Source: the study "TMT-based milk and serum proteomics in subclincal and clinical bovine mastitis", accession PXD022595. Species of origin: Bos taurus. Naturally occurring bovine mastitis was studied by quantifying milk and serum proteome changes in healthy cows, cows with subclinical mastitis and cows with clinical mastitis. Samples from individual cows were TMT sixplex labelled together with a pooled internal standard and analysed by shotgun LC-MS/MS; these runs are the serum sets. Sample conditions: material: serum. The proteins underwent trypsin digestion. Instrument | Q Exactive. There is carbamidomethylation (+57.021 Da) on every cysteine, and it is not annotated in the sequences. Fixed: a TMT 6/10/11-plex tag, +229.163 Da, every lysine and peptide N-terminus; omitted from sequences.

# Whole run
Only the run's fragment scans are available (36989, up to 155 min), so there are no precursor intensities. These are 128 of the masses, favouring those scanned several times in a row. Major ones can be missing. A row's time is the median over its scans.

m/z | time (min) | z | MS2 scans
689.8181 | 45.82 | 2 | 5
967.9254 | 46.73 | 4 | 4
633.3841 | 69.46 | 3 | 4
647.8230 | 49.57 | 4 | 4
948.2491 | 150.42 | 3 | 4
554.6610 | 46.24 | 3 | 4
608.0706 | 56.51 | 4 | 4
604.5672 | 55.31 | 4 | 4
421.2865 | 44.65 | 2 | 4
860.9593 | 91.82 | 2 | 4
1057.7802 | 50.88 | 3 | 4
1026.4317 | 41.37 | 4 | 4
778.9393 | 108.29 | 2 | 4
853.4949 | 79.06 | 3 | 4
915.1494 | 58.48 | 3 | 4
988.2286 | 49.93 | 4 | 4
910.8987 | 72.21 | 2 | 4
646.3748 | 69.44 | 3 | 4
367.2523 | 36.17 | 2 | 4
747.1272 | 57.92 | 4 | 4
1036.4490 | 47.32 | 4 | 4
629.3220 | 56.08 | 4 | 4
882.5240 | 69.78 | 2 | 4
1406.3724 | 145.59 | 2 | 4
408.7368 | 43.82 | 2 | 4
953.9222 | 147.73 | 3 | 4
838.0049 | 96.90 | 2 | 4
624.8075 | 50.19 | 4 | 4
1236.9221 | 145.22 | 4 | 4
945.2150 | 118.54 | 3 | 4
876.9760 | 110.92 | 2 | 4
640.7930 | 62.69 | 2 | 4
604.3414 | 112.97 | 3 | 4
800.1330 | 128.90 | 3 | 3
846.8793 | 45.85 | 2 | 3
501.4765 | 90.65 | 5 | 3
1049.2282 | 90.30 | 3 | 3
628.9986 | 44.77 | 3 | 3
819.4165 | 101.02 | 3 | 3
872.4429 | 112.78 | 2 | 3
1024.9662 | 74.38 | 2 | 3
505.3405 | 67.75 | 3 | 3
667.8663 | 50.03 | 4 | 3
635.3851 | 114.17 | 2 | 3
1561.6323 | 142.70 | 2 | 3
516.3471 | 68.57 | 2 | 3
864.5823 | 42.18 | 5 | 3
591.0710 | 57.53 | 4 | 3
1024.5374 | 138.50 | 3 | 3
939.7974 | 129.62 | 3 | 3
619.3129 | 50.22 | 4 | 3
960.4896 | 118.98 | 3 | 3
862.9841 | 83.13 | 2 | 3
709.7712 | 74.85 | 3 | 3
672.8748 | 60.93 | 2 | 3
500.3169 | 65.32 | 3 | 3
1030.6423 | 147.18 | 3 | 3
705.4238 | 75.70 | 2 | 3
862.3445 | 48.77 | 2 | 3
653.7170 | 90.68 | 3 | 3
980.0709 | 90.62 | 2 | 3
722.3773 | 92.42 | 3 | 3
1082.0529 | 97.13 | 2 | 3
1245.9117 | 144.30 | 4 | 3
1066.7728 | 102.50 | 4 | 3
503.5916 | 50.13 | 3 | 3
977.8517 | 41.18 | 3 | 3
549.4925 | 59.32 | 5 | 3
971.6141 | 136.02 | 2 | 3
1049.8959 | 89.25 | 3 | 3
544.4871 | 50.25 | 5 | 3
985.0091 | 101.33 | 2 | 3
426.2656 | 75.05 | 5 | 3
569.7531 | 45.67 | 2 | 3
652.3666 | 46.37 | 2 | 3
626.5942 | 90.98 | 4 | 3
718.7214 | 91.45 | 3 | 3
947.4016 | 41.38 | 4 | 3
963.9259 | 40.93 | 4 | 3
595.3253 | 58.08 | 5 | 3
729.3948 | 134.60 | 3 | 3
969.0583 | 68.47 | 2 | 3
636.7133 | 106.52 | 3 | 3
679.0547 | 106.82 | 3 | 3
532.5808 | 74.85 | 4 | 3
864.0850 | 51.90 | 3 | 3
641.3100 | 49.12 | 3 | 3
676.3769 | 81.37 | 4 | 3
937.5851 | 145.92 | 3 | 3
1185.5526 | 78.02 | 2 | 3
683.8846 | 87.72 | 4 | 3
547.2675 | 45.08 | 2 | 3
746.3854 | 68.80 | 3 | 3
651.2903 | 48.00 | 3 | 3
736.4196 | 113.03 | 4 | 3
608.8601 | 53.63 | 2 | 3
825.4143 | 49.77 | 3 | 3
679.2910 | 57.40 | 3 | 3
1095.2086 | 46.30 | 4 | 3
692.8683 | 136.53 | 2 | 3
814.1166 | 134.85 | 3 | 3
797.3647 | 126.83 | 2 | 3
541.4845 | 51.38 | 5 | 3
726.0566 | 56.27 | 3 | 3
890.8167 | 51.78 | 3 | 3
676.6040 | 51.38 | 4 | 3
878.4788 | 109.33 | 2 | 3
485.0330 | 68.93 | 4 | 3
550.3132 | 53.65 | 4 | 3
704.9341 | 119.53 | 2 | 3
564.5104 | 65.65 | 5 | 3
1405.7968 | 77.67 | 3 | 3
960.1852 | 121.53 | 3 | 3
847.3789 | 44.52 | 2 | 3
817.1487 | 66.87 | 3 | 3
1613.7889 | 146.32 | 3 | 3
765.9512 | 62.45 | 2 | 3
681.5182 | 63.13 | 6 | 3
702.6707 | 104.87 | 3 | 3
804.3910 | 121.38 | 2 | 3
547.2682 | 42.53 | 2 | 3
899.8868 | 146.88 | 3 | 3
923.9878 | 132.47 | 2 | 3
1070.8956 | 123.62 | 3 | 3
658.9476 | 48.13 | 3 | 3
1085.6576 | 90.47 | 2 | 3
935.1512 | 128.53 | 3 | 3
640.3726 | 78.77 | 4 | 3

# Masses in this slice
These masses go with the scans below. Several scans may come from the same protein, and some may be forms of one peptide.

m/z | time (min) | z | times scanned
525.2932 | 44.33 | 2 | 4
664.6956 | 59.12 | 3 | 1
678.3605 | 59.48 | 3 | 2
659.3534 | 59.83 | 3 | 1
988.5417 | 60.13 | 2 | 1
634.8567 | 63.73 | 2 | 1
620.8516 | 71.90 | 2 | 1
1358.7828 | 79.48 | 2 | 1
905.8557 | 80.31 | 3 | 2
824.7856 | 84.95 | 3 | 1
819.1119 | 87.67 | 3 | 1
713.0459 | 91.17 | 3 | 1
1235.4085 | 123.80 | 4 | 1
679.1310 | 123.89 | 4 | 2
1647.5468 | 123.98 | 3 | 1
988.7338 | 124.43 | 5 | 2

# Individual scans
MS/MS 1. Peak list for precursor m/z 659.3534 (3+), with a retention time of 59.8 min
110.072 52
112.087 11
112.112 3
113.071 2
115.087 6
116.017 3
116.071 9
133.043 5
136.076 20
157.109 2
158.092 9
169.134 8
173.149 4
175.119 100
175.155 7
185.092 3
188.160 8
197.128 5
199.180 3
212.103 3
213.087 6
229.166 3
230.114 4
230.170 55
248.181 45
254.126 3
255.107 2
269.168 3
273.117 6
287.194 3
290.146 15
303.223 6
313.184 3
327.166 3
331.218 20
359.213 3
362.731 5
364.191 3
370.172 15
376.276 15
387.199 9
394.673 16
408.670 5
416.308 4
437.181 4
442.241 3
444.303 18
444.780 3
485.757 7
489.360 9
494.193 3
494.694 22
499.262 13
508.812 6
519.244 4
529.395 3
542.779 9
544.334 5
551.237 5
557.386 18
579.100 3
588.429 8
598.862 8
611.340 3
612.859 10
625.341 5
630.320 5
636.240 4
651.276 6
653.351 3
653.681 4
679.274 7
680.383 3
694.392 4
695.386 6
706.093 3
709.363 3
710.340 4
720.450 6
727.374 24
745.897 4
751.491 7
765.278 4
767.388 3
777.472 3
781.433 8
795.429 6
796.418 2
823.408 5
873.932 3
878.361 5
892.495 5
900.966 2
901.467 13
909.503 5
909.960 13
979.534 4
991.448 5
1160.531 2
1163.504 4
Fragment matches:
- y1, 175.119
- y2, 290.146
- y3, 387.199
- y6, 630.320
- y7, 727.374
- y7²⁺, 364.191
- y8²⁺, 442.241
- y9²⁺, 499.262
- y13²⁺, 710.340
- b1, 331.218
- b2, 444.303
- b3, 557.386
- b4, 720.450
- b5, 777.472
- b7, 979.534
- b9²⁺, 625.341
- b12²⁺, 745.897
- b13²⁺, 795.429
- b15²⁺, 901.467
- y1-H2O, 157.109
- y1-NH3, 158.092
- y2-NH3, 273.117
- y3-NH3, 370.172
- y7-H2O, 709.363
- a1, 303.223
- a2, 416.308
- a3, 529.395
- precursor-H2O³⁺, 653.351
- precursor-NH3³⁺, 653.681
- VP-CO internal, 169.134
- PS internal, 185.092
- VP internal, 197.128
- PD internal, 213.087
- Imm-R-NH3, 112.087
- Imm-Y, 136.076
- whole tag, 230.170
Peptide: TIIYGSDNRPSGVPDR
Assignment confidence: high, 98%
Probable co-eluting peptide: ECCHGDLLECADDR/3 at m/z 660.28, with b2 519.244, y5 636.240, b3 679.274, y6 765.278, y7 878.361, y8 991.448, y10 1163.504

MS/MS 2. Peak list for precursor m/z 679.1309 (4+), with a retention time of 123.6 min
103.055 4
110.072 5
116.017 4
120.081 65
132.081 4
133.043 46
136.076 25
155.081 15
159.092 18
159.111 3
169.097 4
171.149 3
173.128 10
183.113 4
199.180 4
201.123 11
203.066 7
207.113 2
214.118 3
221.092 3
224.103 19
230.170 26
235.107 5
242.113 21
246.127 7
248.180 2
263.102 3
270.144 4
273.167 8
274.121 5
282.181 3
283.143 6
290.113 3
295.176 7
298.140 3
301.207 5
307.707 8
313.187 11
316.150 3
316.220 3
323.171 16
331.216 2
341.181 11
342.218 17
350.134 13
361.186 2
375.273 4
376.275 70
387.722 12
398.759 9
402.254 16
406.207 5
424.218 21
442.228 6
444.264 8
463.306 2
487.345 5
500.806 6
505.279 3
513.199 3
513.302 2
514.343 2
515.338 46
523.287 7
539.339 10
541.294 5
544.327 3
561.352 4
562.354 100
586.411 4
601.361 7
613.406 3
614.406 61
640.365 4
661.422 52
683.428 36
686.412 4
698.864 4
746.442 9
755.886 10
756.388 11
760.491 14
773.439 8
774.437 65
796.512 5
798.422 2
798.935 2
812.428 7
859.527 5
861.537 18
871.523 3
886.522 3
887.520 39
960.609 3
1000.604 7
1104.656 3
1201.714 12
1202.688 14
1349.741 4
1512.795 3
Fragment matches:
- y1, 376.275
- y2, 562.354
- y3, 661.422
- y3²⁺, 331.216
- y4, 760.491
- y5, 861.537
- y6, 960.609
- y8, 1104.656
- y9, 1201.714
- y9²⁺, 601.361
- b1, 301.207
- b2, 402.254
- b3, 515.338
- b4, 614.406
- b5, 774.437
- b6, 887.520
- b7, 1000.604
- b10, 1349.741
- b11, 1512.795
- y2-NH3²⁺, 273.167
- a3, 487.345
- a4, 586.411
- a5, 746.442
- a6, 859.527
- PG internal, 155.081
- IS-CO internal, 173.128
- IS-H2O internal, 183.113
- IS internal, 201.123
- SD internal, 203.066
- PGS-H2O internal, 224.103
- DF-CO internal, 235.107
- PGS internal, 242.113
- CL-CO internal, 246.127
- DF internal, 263.102
- CL internal, 274.121
- ISD-H2O internal, 298.140
- ISD internal, 316.150
- PGSV internal, 341.181
- SDF internal, 350.134
- PGSVT internal, 442.228
- SDFY internal, 513.199
- PGSVTV internal, 541.294
- Imm-F, 120.081
- Imm-C(cam), 133.043
- Imm-Y, 136.076
- Imm-W, 159.092
- whole tag, 230.170
Peptide: ATLVCLISDFYPGSVTVVWK
Assignment confidence: high, 99%

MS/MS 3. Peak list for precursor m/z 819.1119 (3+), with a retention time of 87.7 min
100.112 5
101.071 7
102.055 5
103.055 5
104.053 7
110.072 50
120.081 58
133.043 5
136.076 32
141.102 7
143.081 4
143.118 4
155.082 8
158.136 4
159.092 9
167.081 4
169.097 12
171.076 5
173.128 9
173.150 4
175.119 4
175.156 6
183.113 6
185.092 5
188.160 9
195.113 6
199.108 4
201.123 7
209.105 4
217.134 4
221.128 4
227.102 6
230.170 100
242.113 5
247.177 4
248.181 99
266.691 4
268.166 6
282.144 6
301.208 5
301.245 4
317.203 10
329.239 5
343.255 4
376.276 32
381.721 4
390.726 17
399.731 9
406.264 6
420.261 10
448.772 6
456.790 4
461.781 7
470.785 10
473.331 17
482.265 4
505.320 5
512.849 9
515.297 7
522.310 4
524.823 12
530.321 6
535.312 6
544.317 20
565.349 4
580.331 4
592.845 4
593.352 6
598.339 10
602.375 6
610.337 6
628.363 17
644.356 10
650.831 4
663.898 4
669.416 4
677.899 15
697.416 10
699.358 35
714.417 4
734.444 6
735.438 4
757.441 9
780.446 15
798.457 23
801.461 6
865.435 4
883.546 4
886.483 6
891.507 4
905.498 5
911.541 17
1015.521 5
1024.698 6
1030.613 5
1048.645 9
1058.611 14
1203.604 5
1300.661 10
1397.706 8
Fragment matches:
- y1, 376.276
- y4, 644.356
- y5, 757.441
- y6, 886.483
- y7, 1015.521
- y9, 1203.604
- y10, 1300.661
- y10²⁺, 650.831
- y11, 1397.706
- y11²⁺, 699.358
- b1, 317.203
- b4, 598.339
- b5, 697.416
- b6, 798.457
- b7, 911.541
- b8, 1058.611
- b4-H2O, 580.331
- b6-H2O, 780.446
- a5, 669.416
- a7, 883.546
- a8, 1030.613
- PPS internal, 282.144
- Imm-E, 102.055
- Imm-F, 120.081
- whole tag, 230.170
Peptide: SPPSVTLFPPSTEELNGN(-17.03)K
Assignment confidence: low, 55%
Competing matches: SPPSVTLFPPSTEELN(-17.03)GNK (very low, 20%)

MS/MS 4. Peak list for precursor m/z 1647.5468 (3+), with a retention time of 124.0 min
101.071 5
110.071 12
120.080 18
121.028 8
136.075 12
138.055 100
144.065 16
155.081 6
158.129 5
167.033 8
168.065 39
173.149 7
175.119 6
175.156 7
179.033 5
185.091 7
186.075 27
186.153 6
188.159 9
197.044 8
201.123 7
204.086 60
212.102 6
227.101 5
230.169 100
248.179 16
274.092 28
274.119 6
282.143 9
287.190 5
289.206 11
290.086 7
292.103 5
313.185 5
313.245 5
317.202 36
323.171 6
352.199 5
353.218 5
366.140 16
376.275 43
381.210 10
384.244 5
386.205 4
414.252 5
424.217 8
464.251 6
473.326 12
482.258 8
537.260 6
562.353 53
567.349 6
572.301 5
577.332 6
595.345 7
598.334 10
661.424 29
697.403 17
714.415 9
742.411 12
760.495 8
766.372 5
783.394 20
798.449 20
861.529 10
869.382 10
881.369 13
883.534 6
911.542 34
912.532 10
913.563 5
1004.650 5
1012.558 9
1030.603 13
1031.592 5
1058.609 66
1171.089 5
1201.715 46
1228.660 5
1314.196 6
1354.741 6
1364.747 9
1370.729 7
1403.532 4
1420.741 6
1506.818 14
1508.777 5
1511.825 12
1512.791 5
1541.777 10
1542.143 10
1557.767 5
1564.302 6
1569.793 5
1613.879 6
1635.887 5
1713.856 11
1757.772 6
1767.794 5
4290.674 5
Fragment matches:
- y1, 376.275
- y2, 562.353
- y3, 661.424
- y4, 760.495
- y5, 861.529
- y9, 1201.715
- y11, 1511.825
- y23²⁺, 1506.818
- b1, 317.202
- b2, 414.252
- b4, 598.334
- b5, 697.403
- b6, 798.449
- b7, 911.542
- b8, 1058.609
- b21²⁺, 1314.196
- b22²⁺, 1370.729
- y7-NH3, 1030.603
- a1, 289.206
- PPS internal, 282.143
- PPSV internal, 381.210
- PPSVT internal, 482.258
- PPSVTL internal, 595.345
- Imm-F, 120.080
- Imm-Y, 136.075
- whole tag, 230.169
Peptide: SPPSVTLFPPSTEELN(+0.98)GNKATLVCLISDFYPGSVTVVWK selected as M+2
Assignment confidence: fairly high, 90%

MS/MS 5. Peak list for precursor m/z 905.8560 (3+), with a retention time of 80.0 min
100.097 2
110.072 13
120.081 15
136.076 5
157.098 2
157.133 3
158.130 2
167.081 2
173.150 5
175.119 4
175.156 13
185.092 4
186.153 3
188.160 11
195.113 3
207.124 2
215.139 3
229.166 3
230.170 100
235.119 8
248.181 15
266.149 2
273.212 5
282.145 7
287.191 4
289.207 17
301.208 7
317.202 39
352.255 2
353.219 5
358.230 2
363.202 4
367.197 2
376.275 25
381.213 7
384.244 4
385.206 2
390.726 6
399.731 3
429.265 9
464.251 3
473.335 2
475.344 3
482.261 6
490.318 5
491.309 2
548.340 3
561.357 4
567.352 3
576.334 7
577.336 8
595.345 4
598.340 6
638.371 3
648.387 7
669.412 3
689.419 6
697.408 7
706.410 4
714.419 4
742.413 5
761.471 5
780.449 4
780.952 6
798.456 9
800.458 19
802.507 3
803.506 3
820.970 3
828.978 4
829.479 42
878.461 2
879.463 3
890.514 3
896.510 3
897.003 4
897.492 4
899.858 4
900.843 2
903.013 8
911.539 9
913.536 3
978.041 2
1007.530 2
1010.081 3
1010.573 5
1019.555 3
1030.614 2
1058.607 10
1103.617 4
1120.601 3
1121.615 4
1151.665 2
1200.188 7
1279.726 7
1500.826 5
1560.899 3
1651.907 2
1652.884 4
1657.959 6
Fragment matches:
- y1, 376.275
- y2, 490.318
- y3, 561.357
- y4, 648.387
- y5, 761.471
- y6, 890.514
- y7, 1019.555
- y10, 1560.899
- y10²⁺, 780.952
- y11, 1657.959
- y11²⁺, 829.479
- y12²⁺, 903.013
- y14²⁺, 1010.081
- y17²⁺, 1151.665
- y18²⁺, 1200.188
- y18³⁺, 800.458
- b1, 317.202
- b4, 598.340
- b5, 697.408
- b6, 798.456
- b7, 911.539
- b8, 1058.607
- b14²⁺, 978.041
- y11-NH3²⁺, 820.970
- b6-H2O, 780.449
- a1, 289.207
- a5, 669.412
- a8, 1030.614
- precursor-H2O³⁺, 899.858
- PPS internal, 282.145
- PPSV internal, 381.213
- PSVT internal, 385.206
- PPSVT internal, 482.261
- PPSVTL internal, 595.345
- PPSKEE internal, 897.492
- Imm-F, 120.081
- whole tag, 230.170
Peptide: SPPSVTLFPPSKEELSANK
Assignment confidence: high, 99%
Probable co-eluting peptide: AQFILQGDACVK/2 at m/z 904.51, with b2 429.265, y2 475.344, b3 576.334, b4 689.419, y4 706.410, b5 802.507, y6 878.461

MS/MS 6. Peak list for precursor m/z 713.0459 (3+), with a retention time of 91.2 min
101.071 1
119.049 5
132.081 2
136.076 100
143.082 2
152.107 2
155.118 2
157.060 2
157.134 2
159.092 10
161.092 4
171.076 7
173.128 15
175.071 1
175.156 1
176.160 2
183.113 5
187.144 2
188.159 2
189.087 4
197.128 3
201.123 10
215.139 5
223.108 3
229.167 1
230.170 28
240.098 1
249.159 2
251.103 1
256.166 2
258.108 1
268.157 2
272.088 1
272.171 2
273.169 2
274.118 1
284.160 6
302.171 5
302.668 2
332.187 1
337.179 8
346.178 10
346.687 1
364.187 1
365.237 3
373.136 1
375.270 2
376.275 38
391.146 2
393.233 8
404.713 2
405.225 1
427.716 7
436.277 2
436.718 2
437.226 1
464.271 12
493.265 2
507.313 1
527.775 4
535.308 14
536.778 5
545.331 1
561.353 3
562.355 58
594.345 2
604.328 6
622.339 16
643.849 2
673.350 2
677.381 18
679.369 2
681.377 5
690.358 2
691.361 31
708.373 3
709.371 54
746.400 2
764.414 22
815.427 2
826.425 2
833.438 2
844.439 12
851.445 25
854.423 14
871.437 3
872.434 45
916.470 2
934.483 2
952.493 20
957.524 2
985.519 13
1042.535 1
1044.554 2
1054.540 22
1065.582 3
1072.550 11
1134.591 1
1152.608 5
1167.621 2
Fragment matches:
- y1, 376.275
- y2, 562.355
- y3, 677.381
- y4, 764.414
- y5, 851.445
- y6, 952.493
- y7, 1065.582
- y8, 1152.608
- b1, 393.233
- b2, 464.271
- b3, 535.308
- b4, 622.339
- b5, 709.371
- b6, 872.434
- b7, 985.519
- b8, 1072.550
- y2-NH3, 545.331
- y2-NH3²⁺, 273.169
- y4-H2O, 746.400
- y5-H2O, 833.438
- y6-H2O, 934.483
- y8-H2O, 1134.591
- b4-H2O, 604.328
- b5-H2O, 691.361
- b6-H2O, 854.423
- b8-H2O, 1054.540
- b9-H2O, 1167.621
- a1, 365.237
- a2, 436.277
- a3, 507.313
- a4, 594.345
- a5, 681.377
- a6, 844.439
- a7, 957.524
- a8, 1044.554
- AA internal, 143.082
- SS-H2O internal, 157.060
- TS-CO internal, 161.092
- TS-H2O internal, 171.076
- LS-CO internal, 173.128
- SS internal, 175.071
- LS-H2O internal, 183.113
- LT-CO internal, 187.144
- TS internal, 189.087
- LT-H2O internal, 197.128
- LS internal, 201.123
- LT internal, 215.139
- SY-CO internal, 223.108
- SY internal, 251.103
- SLT-H2O internal, 284.160
- SLT internal, 302.171
- SYL-H2O internal, 346.178
- SYL internal, 364.187
- TSSD internal, 391.146
- Imm-Y, 136.076
- Imm-W, 159.092
- whole tag, 230.170
Peptide: YAASSYLSLTSSDWK
Assignment confidence: high, 99%

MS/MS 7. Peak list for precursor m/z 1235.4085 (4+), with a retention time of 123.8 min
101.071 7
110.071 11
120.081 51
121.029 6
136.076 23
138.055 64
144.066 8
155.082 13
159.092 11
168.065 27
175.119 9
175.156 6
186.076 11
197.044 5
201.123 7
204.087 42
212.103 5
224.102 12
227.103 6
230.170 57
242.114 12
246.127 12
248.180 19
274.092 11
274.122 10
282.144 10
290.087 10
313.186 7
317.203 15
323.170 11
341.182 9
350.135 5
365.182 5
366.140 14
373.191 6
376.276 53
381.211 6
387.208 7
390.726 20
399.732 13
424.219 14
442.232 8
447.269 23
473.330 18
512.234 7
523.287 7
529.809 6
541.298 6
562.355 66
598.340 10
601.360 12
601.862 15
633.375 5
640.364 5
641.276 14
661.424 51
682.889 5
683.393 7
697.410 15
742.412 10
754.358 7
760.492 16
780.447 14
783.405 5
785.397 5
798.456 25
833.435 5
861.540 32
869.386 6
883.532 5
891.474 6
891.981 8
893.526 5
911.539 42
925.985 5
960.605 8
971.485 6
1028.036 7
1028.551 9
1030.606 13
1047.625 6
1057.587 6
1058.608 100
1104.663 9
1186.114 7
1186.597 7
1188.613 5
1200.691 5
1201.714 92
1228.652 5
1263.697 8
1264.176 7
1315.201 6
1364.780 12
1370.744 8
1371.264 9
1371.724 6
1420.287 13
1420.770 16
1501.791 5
Compared with scan 2, this peptide measures about 2225.11 Da heavier. Recurring here: scan 2's y2, y3, y4, y5, y6, y8, y9 and y9²⁺.
Fragment matches:
- y1, 376.276
- y2, 562.355
- y3, 661.424
- y4, 760.492
- y5, 861.540
- y6, 960.605
- y8, 1104.663
- y9, 1201.714
- y9²⁺, 601.360
- y10, 1364.780
- y10²⁺, 682.889
- b1, 317.203
- b4, 598.340
- b5, 697.410
- b6, 798.456
- b7, 911.539
- b8, 1058.608
- b22²⁺, 1370.744
- b23²⁺, 1420.287
- y7-NH3, 1030.606
- b6-H2O, 780.447
- b7-H2O, 893.526
- PG internal, 155.082
- VT internal, 201.123
- PGS-H2O internal, 224.102
- PGS internal, 242.114
- CL-CO internal, 246.127
- CL internal, 274.122
- PPS internal, 282.144
- PGSV internal, 341.182
- SDF internal, 350.135
- LVC internal, 373.191
- PPSV internal, 381.211
- CLI internal, 387.208
- PGSVT internal, 442.232
- PPSTE internal, 512.234
- PGSVTV internal, 541.298
- PPSTEE internal, 641.276
- Imm-F, 120.081
- Imm-Y, 136.076
- Imm-W, 159.092
- whole tag, 230.170
- y9²⁺ 13C, 601.862
- y10²⁺ 13C, 683.393
Peptide: SPPSVTLFPPSTEELN(+0.98)GNKATLVCLISDFYPGSVTVVWK
Assignment confidence: medium, 65%
Competing matches: SPPSVTLFPPSTEELNGN(+0.98)KATLVCLISDFYPGSVTVVWK (very low, 10%)

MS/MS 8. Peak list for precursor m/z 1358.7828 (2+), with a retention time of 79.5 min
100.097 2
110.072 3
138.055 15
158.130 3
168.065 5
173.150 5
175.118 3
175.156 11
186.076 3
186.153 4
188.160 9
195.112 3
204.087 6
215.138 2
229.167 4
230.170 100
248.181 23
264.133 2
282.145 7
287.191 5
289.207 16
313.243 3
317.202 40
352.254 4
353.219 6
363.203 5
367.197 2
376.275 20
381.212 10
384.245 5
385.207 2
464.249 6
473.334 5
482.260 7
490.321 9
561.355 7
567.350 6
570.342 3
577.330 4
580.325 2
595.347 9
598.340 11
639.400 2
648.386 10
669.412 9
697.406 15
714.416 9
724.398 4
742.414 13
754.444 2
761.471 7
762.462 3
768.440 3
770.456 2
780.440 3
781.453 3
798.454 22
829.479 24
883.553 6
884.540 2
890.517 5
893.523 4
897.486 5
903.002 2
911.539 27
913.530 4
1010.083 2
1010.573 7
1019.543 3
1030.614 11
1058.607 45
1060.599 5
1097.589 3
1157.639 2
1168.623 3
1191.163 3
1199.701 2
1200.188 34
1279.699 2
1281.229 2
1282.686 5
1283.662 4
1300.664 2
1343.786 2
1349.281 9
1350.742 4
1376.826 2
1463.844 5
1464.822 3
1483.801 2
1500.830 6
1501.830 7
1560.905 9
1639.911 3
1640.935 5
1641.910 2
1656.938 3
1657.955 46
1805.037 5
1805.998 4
Fragment matches:
- y1, 376.275
- y2, 490.321
- y3, 561.355
- y4, 648.386
- y5, 761.471
- y6, 890.517
- y7, 1019.543
- y8, 1376.826
- y9, 1463.844
- y10, 1560.905
- y11, 1657.955
- y11²⁺, 829.479
- y12, 1805.037
- y12²⁺, 903.002
- y14²⁺, 1010.083
- y18²⁺, 1200.188
- b1, 317.202
- b4, 598.340
- b5, 697.406
- b6, 798.454
- b7, 911.539
- b8, 1058.607
- b13²⁺, 913.530
- y11-NH3, 1640.935
- y18-H2O²⁺, 1191.163
- b4-H2O, 580.325
- b6-H2O, 780.440
- b7-H2O, 893.523
- a1, 289.207
- a4, 570.342
- a5, 669.412
- a6, 770.456
- a8, 1030.614
- precursor-H2O²⁺, 1349.281
- PP internal, 195.112
- TL internal, 215.138
- PPS-H2O internal, 264.133
- PPS internal, 282.145
- PPSV internal, 381.212
- PSVT internal, 385.207
- PPSVT internal, 482.260
- PPSVTL internal, 595.347
- PPSK internal, 639.400
- PPSKE internal, 768.440
- PPSKEE internal, 897.486
- whole tag, 230.170
Peptide: SPPSVTLFPPSKEELSANK selected as M+1
Assignment confidence: high, 99%

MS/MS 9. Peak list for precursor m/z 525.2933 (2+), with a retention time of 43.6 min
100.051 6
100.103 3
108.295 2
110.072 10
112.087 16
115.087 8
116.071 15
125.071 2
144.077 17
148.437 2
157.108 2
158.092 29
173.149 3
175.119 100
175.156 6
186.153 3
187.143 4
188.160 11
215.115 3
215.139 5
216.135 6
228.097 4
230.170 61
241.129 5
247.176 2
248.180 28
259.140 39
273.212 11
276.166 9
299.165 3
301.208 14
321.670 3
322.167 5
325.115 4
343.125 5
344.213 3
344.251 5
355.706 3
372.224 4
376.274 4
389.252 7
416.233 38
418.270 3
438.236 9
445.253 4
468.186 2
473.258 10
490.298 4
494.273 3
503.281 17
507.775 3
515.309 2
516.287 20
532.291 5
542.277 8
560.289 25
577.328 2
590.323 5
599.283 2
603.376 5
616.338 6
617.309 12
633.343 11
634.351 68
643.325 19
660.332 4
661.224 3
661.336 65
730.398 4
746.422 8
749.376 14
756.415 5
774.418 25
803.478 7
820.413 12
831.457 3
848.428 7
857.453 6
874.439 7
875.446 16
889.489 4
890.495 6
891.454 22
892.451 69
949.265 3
Fragment matches:
- y1, 175.119
- y2, 276.166
- y3, 389.252
- y4, 490.298
- y5, 577.328
- y6, 634.351
- y7, 749.376
- b1, 301.208
- b2, 416.233
- b3, 473.258
- b4, 560.289
- b5, 661.336
- b6, 774.418
- y1-H2O, 157.108
- y1-NH3, 158.092
- y2-NH3, 259.140
- y3-NH3, 372.224
- y6-H2O, 616.338
- b4-H2O, 542.277
- b5-H2O, 643.325
- b6-H2O, 756.415
- b7-H2O, 857.453
- a1, 273.212
- a4, 532.291
- a5, 633.343
- a6, 746.422
- precursor-H2O²⁺, 516.287
- TI-CO internal, 187.143
- TI internal, 215.139
- Imm-R-NH3, 112.087
- whole tag, 230.170
Peptide: ADGSTITR
Assignment confidence: high, 99%

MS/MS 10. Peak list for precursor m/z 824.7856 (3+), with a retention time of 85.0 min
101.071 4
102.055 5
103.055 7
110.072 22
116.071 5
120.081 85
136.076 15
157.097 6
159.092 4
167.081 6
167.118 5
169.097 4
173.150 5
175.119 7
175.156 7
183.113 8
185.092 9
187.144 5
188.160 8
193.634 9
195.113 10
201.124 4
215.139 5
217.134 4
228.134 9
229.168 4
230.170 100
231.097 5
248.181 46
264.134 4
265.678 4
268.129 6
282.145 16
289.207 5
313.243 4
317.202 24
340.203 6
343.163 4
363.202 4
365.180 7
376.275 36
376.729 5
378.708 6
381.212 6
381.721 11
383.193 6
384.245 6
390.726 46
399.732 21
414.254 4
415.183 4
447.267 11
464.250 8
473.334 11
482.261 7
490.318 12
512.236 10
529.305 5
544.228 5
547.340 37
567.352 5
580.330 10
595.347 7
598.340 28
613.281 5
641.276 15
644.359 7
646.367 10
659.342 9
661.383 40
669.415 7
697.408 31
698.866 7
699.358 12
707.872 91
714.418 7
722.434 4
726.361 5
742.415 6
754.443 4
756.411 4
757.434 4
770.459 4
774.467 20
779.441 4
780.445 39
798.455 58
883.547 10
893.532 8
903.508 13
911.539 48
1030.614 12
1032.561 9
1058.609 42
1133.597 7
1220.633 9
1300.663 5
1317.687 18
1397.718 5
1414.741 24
Fragment matches:
- y1, 376.275
- y2, 490.318
- y3, 547.340
- y4, 661.383
- y5, 774.467
- y6, 903.508
- y7, 1032.561
- y8, 1133.597
- y9, 1220.633
- y10, 1317.687
- y10²⁺, 659.342
- y11, 1414.741
- y11²⁺, 707.872
- b1, 317.202
- b2, 414.254
- b4, 598.340
- b5, 697.408
- b6, 798.455
- b7, 911.539
- b8, 1058.609
- y4-NH3, 644.359
- y5-NH3, 757.434
- y10-NH3, 1300.663
- y11-NH3, 1397.718
- y11-H2O²⁺, 698.866
- y11-NH3²⁺, 699.358
- b4-H2O, 580.330
- b6-H2O, 780.445
- b7-H2O, 893.532
- a1, 289.207
- a5, 669.415
- a6, 770.459
- a7, 883.547
- a8, 1030.614
- PS-CO internal, 157.097
- PS-H2O internal, 167.081
- PP-CO internal, 167.118
- VT-H2O internal, 183.113
- PS internal, 185.092
- TL-CO internal, 187.144
- PP internal, 195.113
- VT internal, 201.124
- TL internal, 215.139
- LN internal, 228.134
- TE internal, 231.097
- PPS-H2O internal, 264.134
- PPS internal, 282.145
- PPSV internal, 381.212
- PPST internal, 383.193
- PSTE internal, 415.183
- PPSVT internal, 482.261
- PPSTE internal, 512.236
- PSTEE internal, 544.228
- PPSVTL internal, 595.347
- PPSTEE internal, 641.276
- Imm-E, 102.055
- Imm-F, 120.081
- whole tag, 230.170
Peptide: SPPSVTLFPPSTEELNGNK
Assignment confidence: high, 99%

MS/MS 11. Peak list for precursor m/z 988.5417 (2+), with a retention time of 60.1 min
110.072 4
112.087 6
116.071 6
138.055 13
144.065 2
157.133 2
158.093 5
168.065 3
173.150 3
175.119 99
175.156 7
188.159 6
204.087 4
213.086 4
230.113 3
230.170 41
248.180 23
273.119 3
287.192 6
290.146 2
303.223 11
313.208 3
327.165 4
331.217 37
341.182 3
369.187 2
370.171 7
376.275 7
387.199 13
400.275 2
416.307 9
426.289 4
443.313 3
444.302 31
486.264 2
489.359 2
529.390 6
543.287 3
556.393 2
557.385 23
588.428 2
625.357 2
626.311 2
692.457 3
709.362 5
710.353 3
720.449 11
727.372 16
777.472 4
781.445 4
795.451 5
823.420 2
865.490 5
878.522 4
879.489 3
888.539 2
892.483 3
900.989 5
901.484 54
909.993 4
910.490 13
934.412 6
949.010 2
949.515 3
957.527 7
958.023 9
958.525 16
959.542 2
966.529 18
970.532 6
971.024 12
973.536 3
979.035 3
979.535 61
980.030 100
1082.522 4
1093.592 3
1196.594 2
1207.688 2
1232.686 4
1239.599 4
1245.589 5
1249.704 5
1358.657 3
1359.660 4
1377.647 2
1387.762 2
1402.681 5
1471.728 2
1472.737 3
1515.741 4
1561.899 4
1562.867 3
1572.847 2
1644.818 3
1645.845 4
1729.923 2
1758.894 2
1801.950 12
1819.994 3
Fragment matches:
- y1, 175.119
- y2, 290.146
- y3, 387.199
- y4, 486.264
- y5, 543.287
- y7, 727.372
- y13²⁺, 710.353
- b1, 331.217
- b2, 444.302
- b3, 557.385
- b4, 720.449
- b5, 777.472
- b6, 878.522
- b9, 1249.704
- b9²⁺, 625.357
- b13²⁺, 795.451
- b15, 1801.950
- b15²⁺, 901.484
- y1-NH3, 158.093
- y2-NH3, 273.119
- y3-H2O, 369.187
- y3-NH3, 370.171
- y7-H2O, 709.362
- y12-NH3, 1239.599
- y13-NH3, 1402.681
- y14-NH3, 1515.741
- b2-H2O, 426.289
- b9-NH3, 1232.686
- b13-NH3, 1572.847
- b15-H2O²⁺, 892.483
- a1, 303.223
- a2, 416.307
- a3, 529.390
- a4, 692.457
- precursor-H2O²⁺, 979.535
- precursor-NH3²⁺, 980.030
- PD internal, 213.086
- PSGV internal, 341.182
- Imm-R-NH3, 112.087
- whole tag, 230.170
Peptide: TIIYGTTNRPSGVPDR
Assignment confidence: high, 99%

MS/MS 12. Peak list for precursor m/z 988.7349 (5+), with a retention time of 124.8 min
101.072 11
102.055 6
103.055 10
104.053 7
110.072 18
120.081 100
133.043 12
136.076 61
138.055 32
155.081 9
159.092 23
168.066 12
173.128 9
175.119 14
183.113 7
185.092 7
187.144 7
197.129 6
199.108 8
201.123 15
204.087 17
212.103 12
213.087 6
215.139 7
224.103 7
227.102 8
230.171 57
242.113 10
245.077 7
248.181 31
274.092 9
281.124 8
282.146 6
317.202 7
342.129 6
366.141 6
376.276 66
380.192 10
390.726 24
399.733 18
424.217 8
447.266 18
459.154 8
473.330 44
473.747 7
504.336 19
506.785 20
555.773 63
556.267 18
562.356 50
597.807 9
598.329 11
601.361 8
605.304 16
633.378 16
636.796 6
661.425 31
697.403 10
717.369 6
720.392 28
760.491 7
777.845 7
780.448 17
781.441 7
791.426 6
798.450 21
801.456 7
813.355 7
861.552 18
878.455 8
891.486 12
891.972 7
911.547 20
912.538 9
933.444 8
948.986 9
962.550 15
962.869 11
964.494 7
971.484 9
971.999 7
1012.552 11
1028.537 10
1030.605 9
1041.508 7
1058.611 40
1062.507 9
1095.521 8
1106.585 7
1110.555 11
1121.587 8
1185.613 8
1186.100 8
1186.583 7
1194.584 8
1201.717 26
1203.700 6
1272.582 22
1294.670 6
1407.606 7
Fragment matches:
- y1, 376.276
- y2, 562.356
- y3, 661.425
- y4, 760.491
- y9, 1201.717
- y9²⁺, 601.361
- b1, 317.202
- b5, 697.403
- b6, 798.450
- b7, 911.547
- b8, 1058.611
- y7-NH3, 1030.605
- b6-H2O, 780.448
- PGS-H2O internal, 224.103
- PGS internal, 242.113
- PPS internal, 282.146
- Imm-E, 102.055
- Imm-F, 120.081
- Imm-C(cam), 133.043
- Imm-Y, 136.076
- Imm-W, 159.092
- whole tag, 230.171
Peptide: SPPSVTLFPPSTEELN(+0.98)GNKATLVCLISDFYPGSVTVVWK selected as M+1
Assignment confidence: medium, 70%
Competing matches: SPPSVTLFPPSTEELNGN(+0.98)KATLVCLISDFYPGSVTVVWK selected as M+1 (very low, 10%); SPPSVTLFPPSTEELNGNKATLVCLISDFYPGSVTVVWK selected as M+2 (very low, 5%)

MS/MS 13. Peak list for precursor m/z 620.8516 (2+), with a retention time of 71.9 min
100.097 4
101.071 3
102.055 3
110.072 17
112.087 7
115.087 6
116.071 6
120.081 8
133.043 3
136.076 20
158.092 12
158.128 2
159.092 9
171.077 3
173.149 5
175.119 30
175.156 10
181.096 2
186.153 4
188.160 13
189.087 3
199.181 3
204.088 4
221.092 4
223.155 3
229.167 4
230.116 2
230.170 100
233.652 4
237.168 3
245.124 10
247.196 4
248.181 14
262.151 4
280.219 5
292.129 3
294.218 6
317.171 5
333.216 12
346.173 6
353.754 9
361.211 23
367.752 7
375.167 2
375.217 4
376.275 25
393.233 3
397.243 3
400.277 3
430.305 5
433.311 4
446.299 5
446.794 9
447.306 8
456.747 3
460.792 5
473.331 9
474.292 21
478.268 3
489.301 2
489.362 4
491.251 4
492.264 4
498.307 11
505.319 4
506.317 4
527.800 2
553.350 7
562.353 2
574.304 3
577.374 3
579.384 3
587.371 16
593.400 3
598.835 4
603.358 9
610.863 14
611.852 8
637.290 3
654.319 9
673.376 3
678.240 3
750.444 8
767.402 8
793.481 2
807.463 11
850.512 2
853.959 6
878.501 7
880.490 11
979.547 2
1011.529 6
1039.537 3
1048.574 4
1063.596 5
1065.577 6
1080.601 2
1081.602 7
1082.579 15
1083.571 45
Fragment matches:
- y1, 175.119
- y2, 262.151
- y5, 491.251
- y6, 654.319
- y7, 767.402
- y8, 880.490
- b1, 361.211
- b2, 474.292
- b3, 587.371
- b4, 750.444
- b5, 807.463
- b6, 878.501
- b7, 979.547
- y1-NH3, 158.092
- y2-NH3, 245.124
- y3-NH3, 346.173
- y6-NH3, 637.290
- b8-H2O, 1048.574
- a1, 333.216
- a2, 446.299
- precursor-H2O²⁺, 611.852
- YGA internal, 292.129
- Imm-R-NH3, 112.087
- Imm-Y, 136.076
- whole tag, 230.170
Peptide: MLIYGATSR
Assignment confidence: high, 99%

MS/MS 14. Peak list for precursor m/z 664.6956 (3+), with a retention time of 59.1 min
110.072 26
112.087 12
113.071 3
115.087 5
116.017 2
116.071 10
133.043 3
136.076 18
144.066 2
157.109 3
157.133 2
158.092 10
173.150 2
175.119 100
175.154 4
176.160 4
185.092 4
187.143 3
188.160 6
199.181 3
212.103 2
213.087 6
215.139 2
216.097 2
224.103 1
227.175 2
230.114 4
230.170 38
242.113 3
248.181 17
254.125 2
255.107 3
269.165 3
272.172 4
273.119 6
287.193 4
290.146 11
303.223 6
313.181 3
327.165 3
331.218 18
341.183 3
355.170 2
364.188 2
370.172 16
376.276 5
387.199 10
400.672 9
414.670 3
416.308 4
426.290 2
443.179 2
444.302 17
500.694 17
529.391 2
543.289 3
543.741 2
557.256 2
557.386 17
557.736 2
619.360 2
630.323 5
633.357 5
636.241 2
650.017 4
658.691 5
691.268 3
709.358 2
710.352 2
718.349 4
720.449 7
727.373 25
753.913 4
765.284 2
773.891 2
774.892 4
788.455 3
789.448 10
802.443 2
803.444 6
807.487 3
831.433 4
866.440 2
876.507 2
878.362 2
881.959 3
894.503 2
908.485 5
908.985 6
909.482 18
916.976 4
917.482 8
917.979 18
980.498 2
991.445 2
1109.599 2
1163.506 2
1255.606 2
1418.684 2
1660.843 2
Fragment matches: nothing assigned
Peptide: none found

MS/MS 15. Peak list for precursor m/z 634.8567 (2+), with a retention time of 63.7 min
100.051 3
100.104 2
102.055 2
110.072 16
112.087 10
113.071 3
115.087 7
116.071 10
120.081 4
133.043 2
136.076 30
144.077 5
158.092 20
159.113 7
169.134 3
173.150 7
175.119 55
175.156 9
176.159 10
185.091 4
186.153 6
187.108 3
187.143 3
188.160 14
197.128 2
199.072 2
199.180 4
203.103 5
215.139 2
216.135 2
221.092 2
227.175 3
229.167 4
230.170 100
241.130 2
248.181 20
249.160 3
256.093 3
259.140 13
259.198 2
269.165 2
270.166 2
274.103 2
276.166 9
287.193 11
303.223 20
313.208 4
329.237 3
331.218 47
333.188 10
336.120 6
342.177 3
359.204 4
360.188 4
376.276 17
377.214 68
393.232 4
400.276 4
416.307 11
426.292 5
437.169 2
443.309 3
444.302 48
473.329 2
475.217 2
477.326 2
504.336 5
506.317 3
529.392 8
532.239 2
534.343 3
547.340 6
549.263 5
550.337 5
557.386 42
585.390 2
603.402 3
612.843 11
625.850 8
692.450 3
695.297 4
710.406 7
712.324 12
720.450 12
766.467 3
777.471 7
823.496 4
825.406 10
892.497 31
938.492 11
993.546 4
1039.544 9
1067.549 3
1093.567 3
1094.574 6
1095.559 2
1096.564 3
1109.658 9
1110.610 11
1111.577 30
Fragment matches:
- y1, 175.119
- y2, 276.166
- y3, 377.214
- y5, 549.263
- y6, 712.324
- y7, 825.406
- y8, 938.492
- b1, 331.218
- b2, 444.302
- b3, 557.386
- b4, 720.450
- b5, 777.471
- b6, 892.497
- b7, 993.546
- y1-NH3, 158.092
- y2-NH3, 259.140
- y3-H2O, 359.204
- y3-NH3, 360.188
- y4-NH3, 475.217
- y5-NH3, 532.239
- y6-NH3, 695.297
- b2-H2O, 426.292
- a1, 303.223
- a2, 416.307
- a3, 529.392
- a4, 692.450
- precursor-H2O²⁺, 625.850
- TT-H2O internal, 185.091
- LI-CO internal, 199.180
- TT internal, 203.103
- YG internal, 221.092
- LI internal, 227.175
- GDT-H2O internal, 256.093
- GDT internal, 274.103
- YGD internal, 336.120
- YGDT internal, 437.169
- Imm-R-NH3, 112.087
- Imm-Y, 136.076
- whole tag, 230.170
Peptide: TLIYGDTTR
Assignment confidence: high, 99%

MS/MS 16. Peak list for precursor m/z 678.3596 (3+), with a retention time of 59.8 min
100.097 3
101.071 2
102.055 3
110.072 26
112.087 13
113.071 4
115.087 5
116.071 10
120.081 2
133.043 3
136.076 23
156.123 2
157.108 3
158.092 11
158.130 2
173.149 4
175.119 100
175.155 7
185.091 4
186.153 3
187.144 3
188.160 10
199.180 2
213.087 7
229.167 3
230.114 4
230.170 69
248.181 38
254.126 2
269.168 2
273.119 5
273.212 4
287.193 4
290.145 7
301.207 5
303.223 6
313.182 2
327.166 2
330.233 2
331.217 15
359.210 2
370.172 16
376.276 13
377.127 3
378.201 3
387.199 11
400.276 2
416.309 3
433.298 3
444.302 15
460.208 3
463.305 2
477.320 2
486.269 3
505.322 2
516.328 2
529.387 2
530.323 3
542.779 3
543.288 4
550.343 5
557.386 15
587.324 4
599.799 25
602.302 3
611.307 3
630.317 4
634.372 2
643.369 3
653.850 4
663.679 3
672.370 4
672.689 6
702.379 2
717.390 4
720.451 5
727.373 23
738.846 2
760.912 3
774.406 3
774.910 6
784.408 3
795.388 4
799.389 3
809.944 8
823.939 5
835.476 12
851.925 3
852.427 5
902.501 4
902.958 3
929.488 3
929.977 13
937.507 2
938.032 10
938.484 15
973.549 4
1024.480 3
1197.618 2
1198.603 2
Fragment matches:
- y1, 175.119
- y2, 290.145
- y3, 387.199
- y4, 486.269
- y5, 543.288
- y6, 630.317
- y7, 727.373
- y11, 1198.603
- y11²⁺, 599.799
- y13²⁺, 738.846
- y14²⁺, 795.388
- y15²⁺, 851.925
- b1, 331.217
- b2, 444.302
- b3, 557.386
- b4, 720.451
- b5, 835.476
- b9²⁺, 653.850
- b10²⁺, 702.379
- b12²⁺, 774.406
- b13²⁺, 823.939
- b15²⁺, 929.977
- y1-H2O, 157.108
- y1-NH3, 158.092
- y2-NH3, 273.119
- y3-NH3, 370.172
- a1, 303.223
- a2, 416.309
- a3, 529.387
- precursor-NH3³⁺, 672.689
- PS internal, 185.091
- PD internal, 213.087
- Imm-R-NH3, 112.087
- Imm-Y, 136.076
- whole tag, 230.170
- b12²⁺ 13C, 774.910
- y15²⁺ 13C, 852.427
Peptide: TLIYN(+0.98)SNNRPSGVPDR
Assignment confidence: high, 99%

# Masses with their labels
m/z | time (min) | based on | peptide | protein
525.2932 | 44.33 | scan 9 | ADGSTITR | IGL@
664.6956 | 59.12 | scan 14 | unknown | -
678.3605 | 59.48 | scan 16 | TLIYN(+0.98)SNNRPSGVPDR | a variant or close relative of IGL@
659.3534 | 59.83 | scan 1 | TIIYGSDNRPSGVPDR | a variant or close relative of IGL@
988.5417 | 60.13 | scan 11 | TIIYGTTNRPSGVPDR | a variant or close relative of IGL@
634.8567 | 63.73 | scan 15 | TLIYGDTTR | a variant or close relative of IGL@
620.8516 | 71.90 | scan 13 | MLIYGATSR | a variant or close relative of IGL@
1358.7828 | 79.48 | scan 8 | SPPSVTLFPPSKEELSANK selected as M+1 | a variant or close relative of IGL@
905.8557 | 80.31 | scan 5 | SPPSVTLFPPSKEELSANK | a variant or close relative of IGL@
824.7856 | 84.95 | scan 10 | SPPSVTLFPPSTEELNGNK | IGL@
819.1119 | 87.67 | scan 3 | SPPSVTLFPPSTEELNGN(-17.03)K (uncertain) | IGL@, if the peptide is right
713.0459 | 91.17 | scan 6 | YAASSYLSLTSSDWK | IGL@
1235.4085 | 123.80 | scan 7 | SPPSVTLFPPSTEELN(+0.98)GNKATLVCLISDFYPGSVTVVWK (uncertain) | IGL@, if the peptide is right
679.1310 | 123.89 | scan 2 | ATLVCLISDFYPGSVTVVWK | IGL@
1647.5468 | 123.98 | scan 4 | SPPSVTLFPPSTEELN(+0.98)GNKATLVCLISDFYPGSVTVVWK selected as M+2 | IGL@
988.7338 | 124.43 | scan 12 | SPPSVTLFPPSTEELN(+0.98)GNKATLVCLISDFYPGSVTVVWK selected as M+1 (uncertain) | IGL@

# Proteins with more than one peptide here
- Scans 1, 2, 4, 5, 6, 8, 9, 10, 11, 12, 13, 15 and 16: 11 peptides of IGL@ protein (IGL@, Q3T101) or of its close relatives. Scans 3 and 7 may belong here too.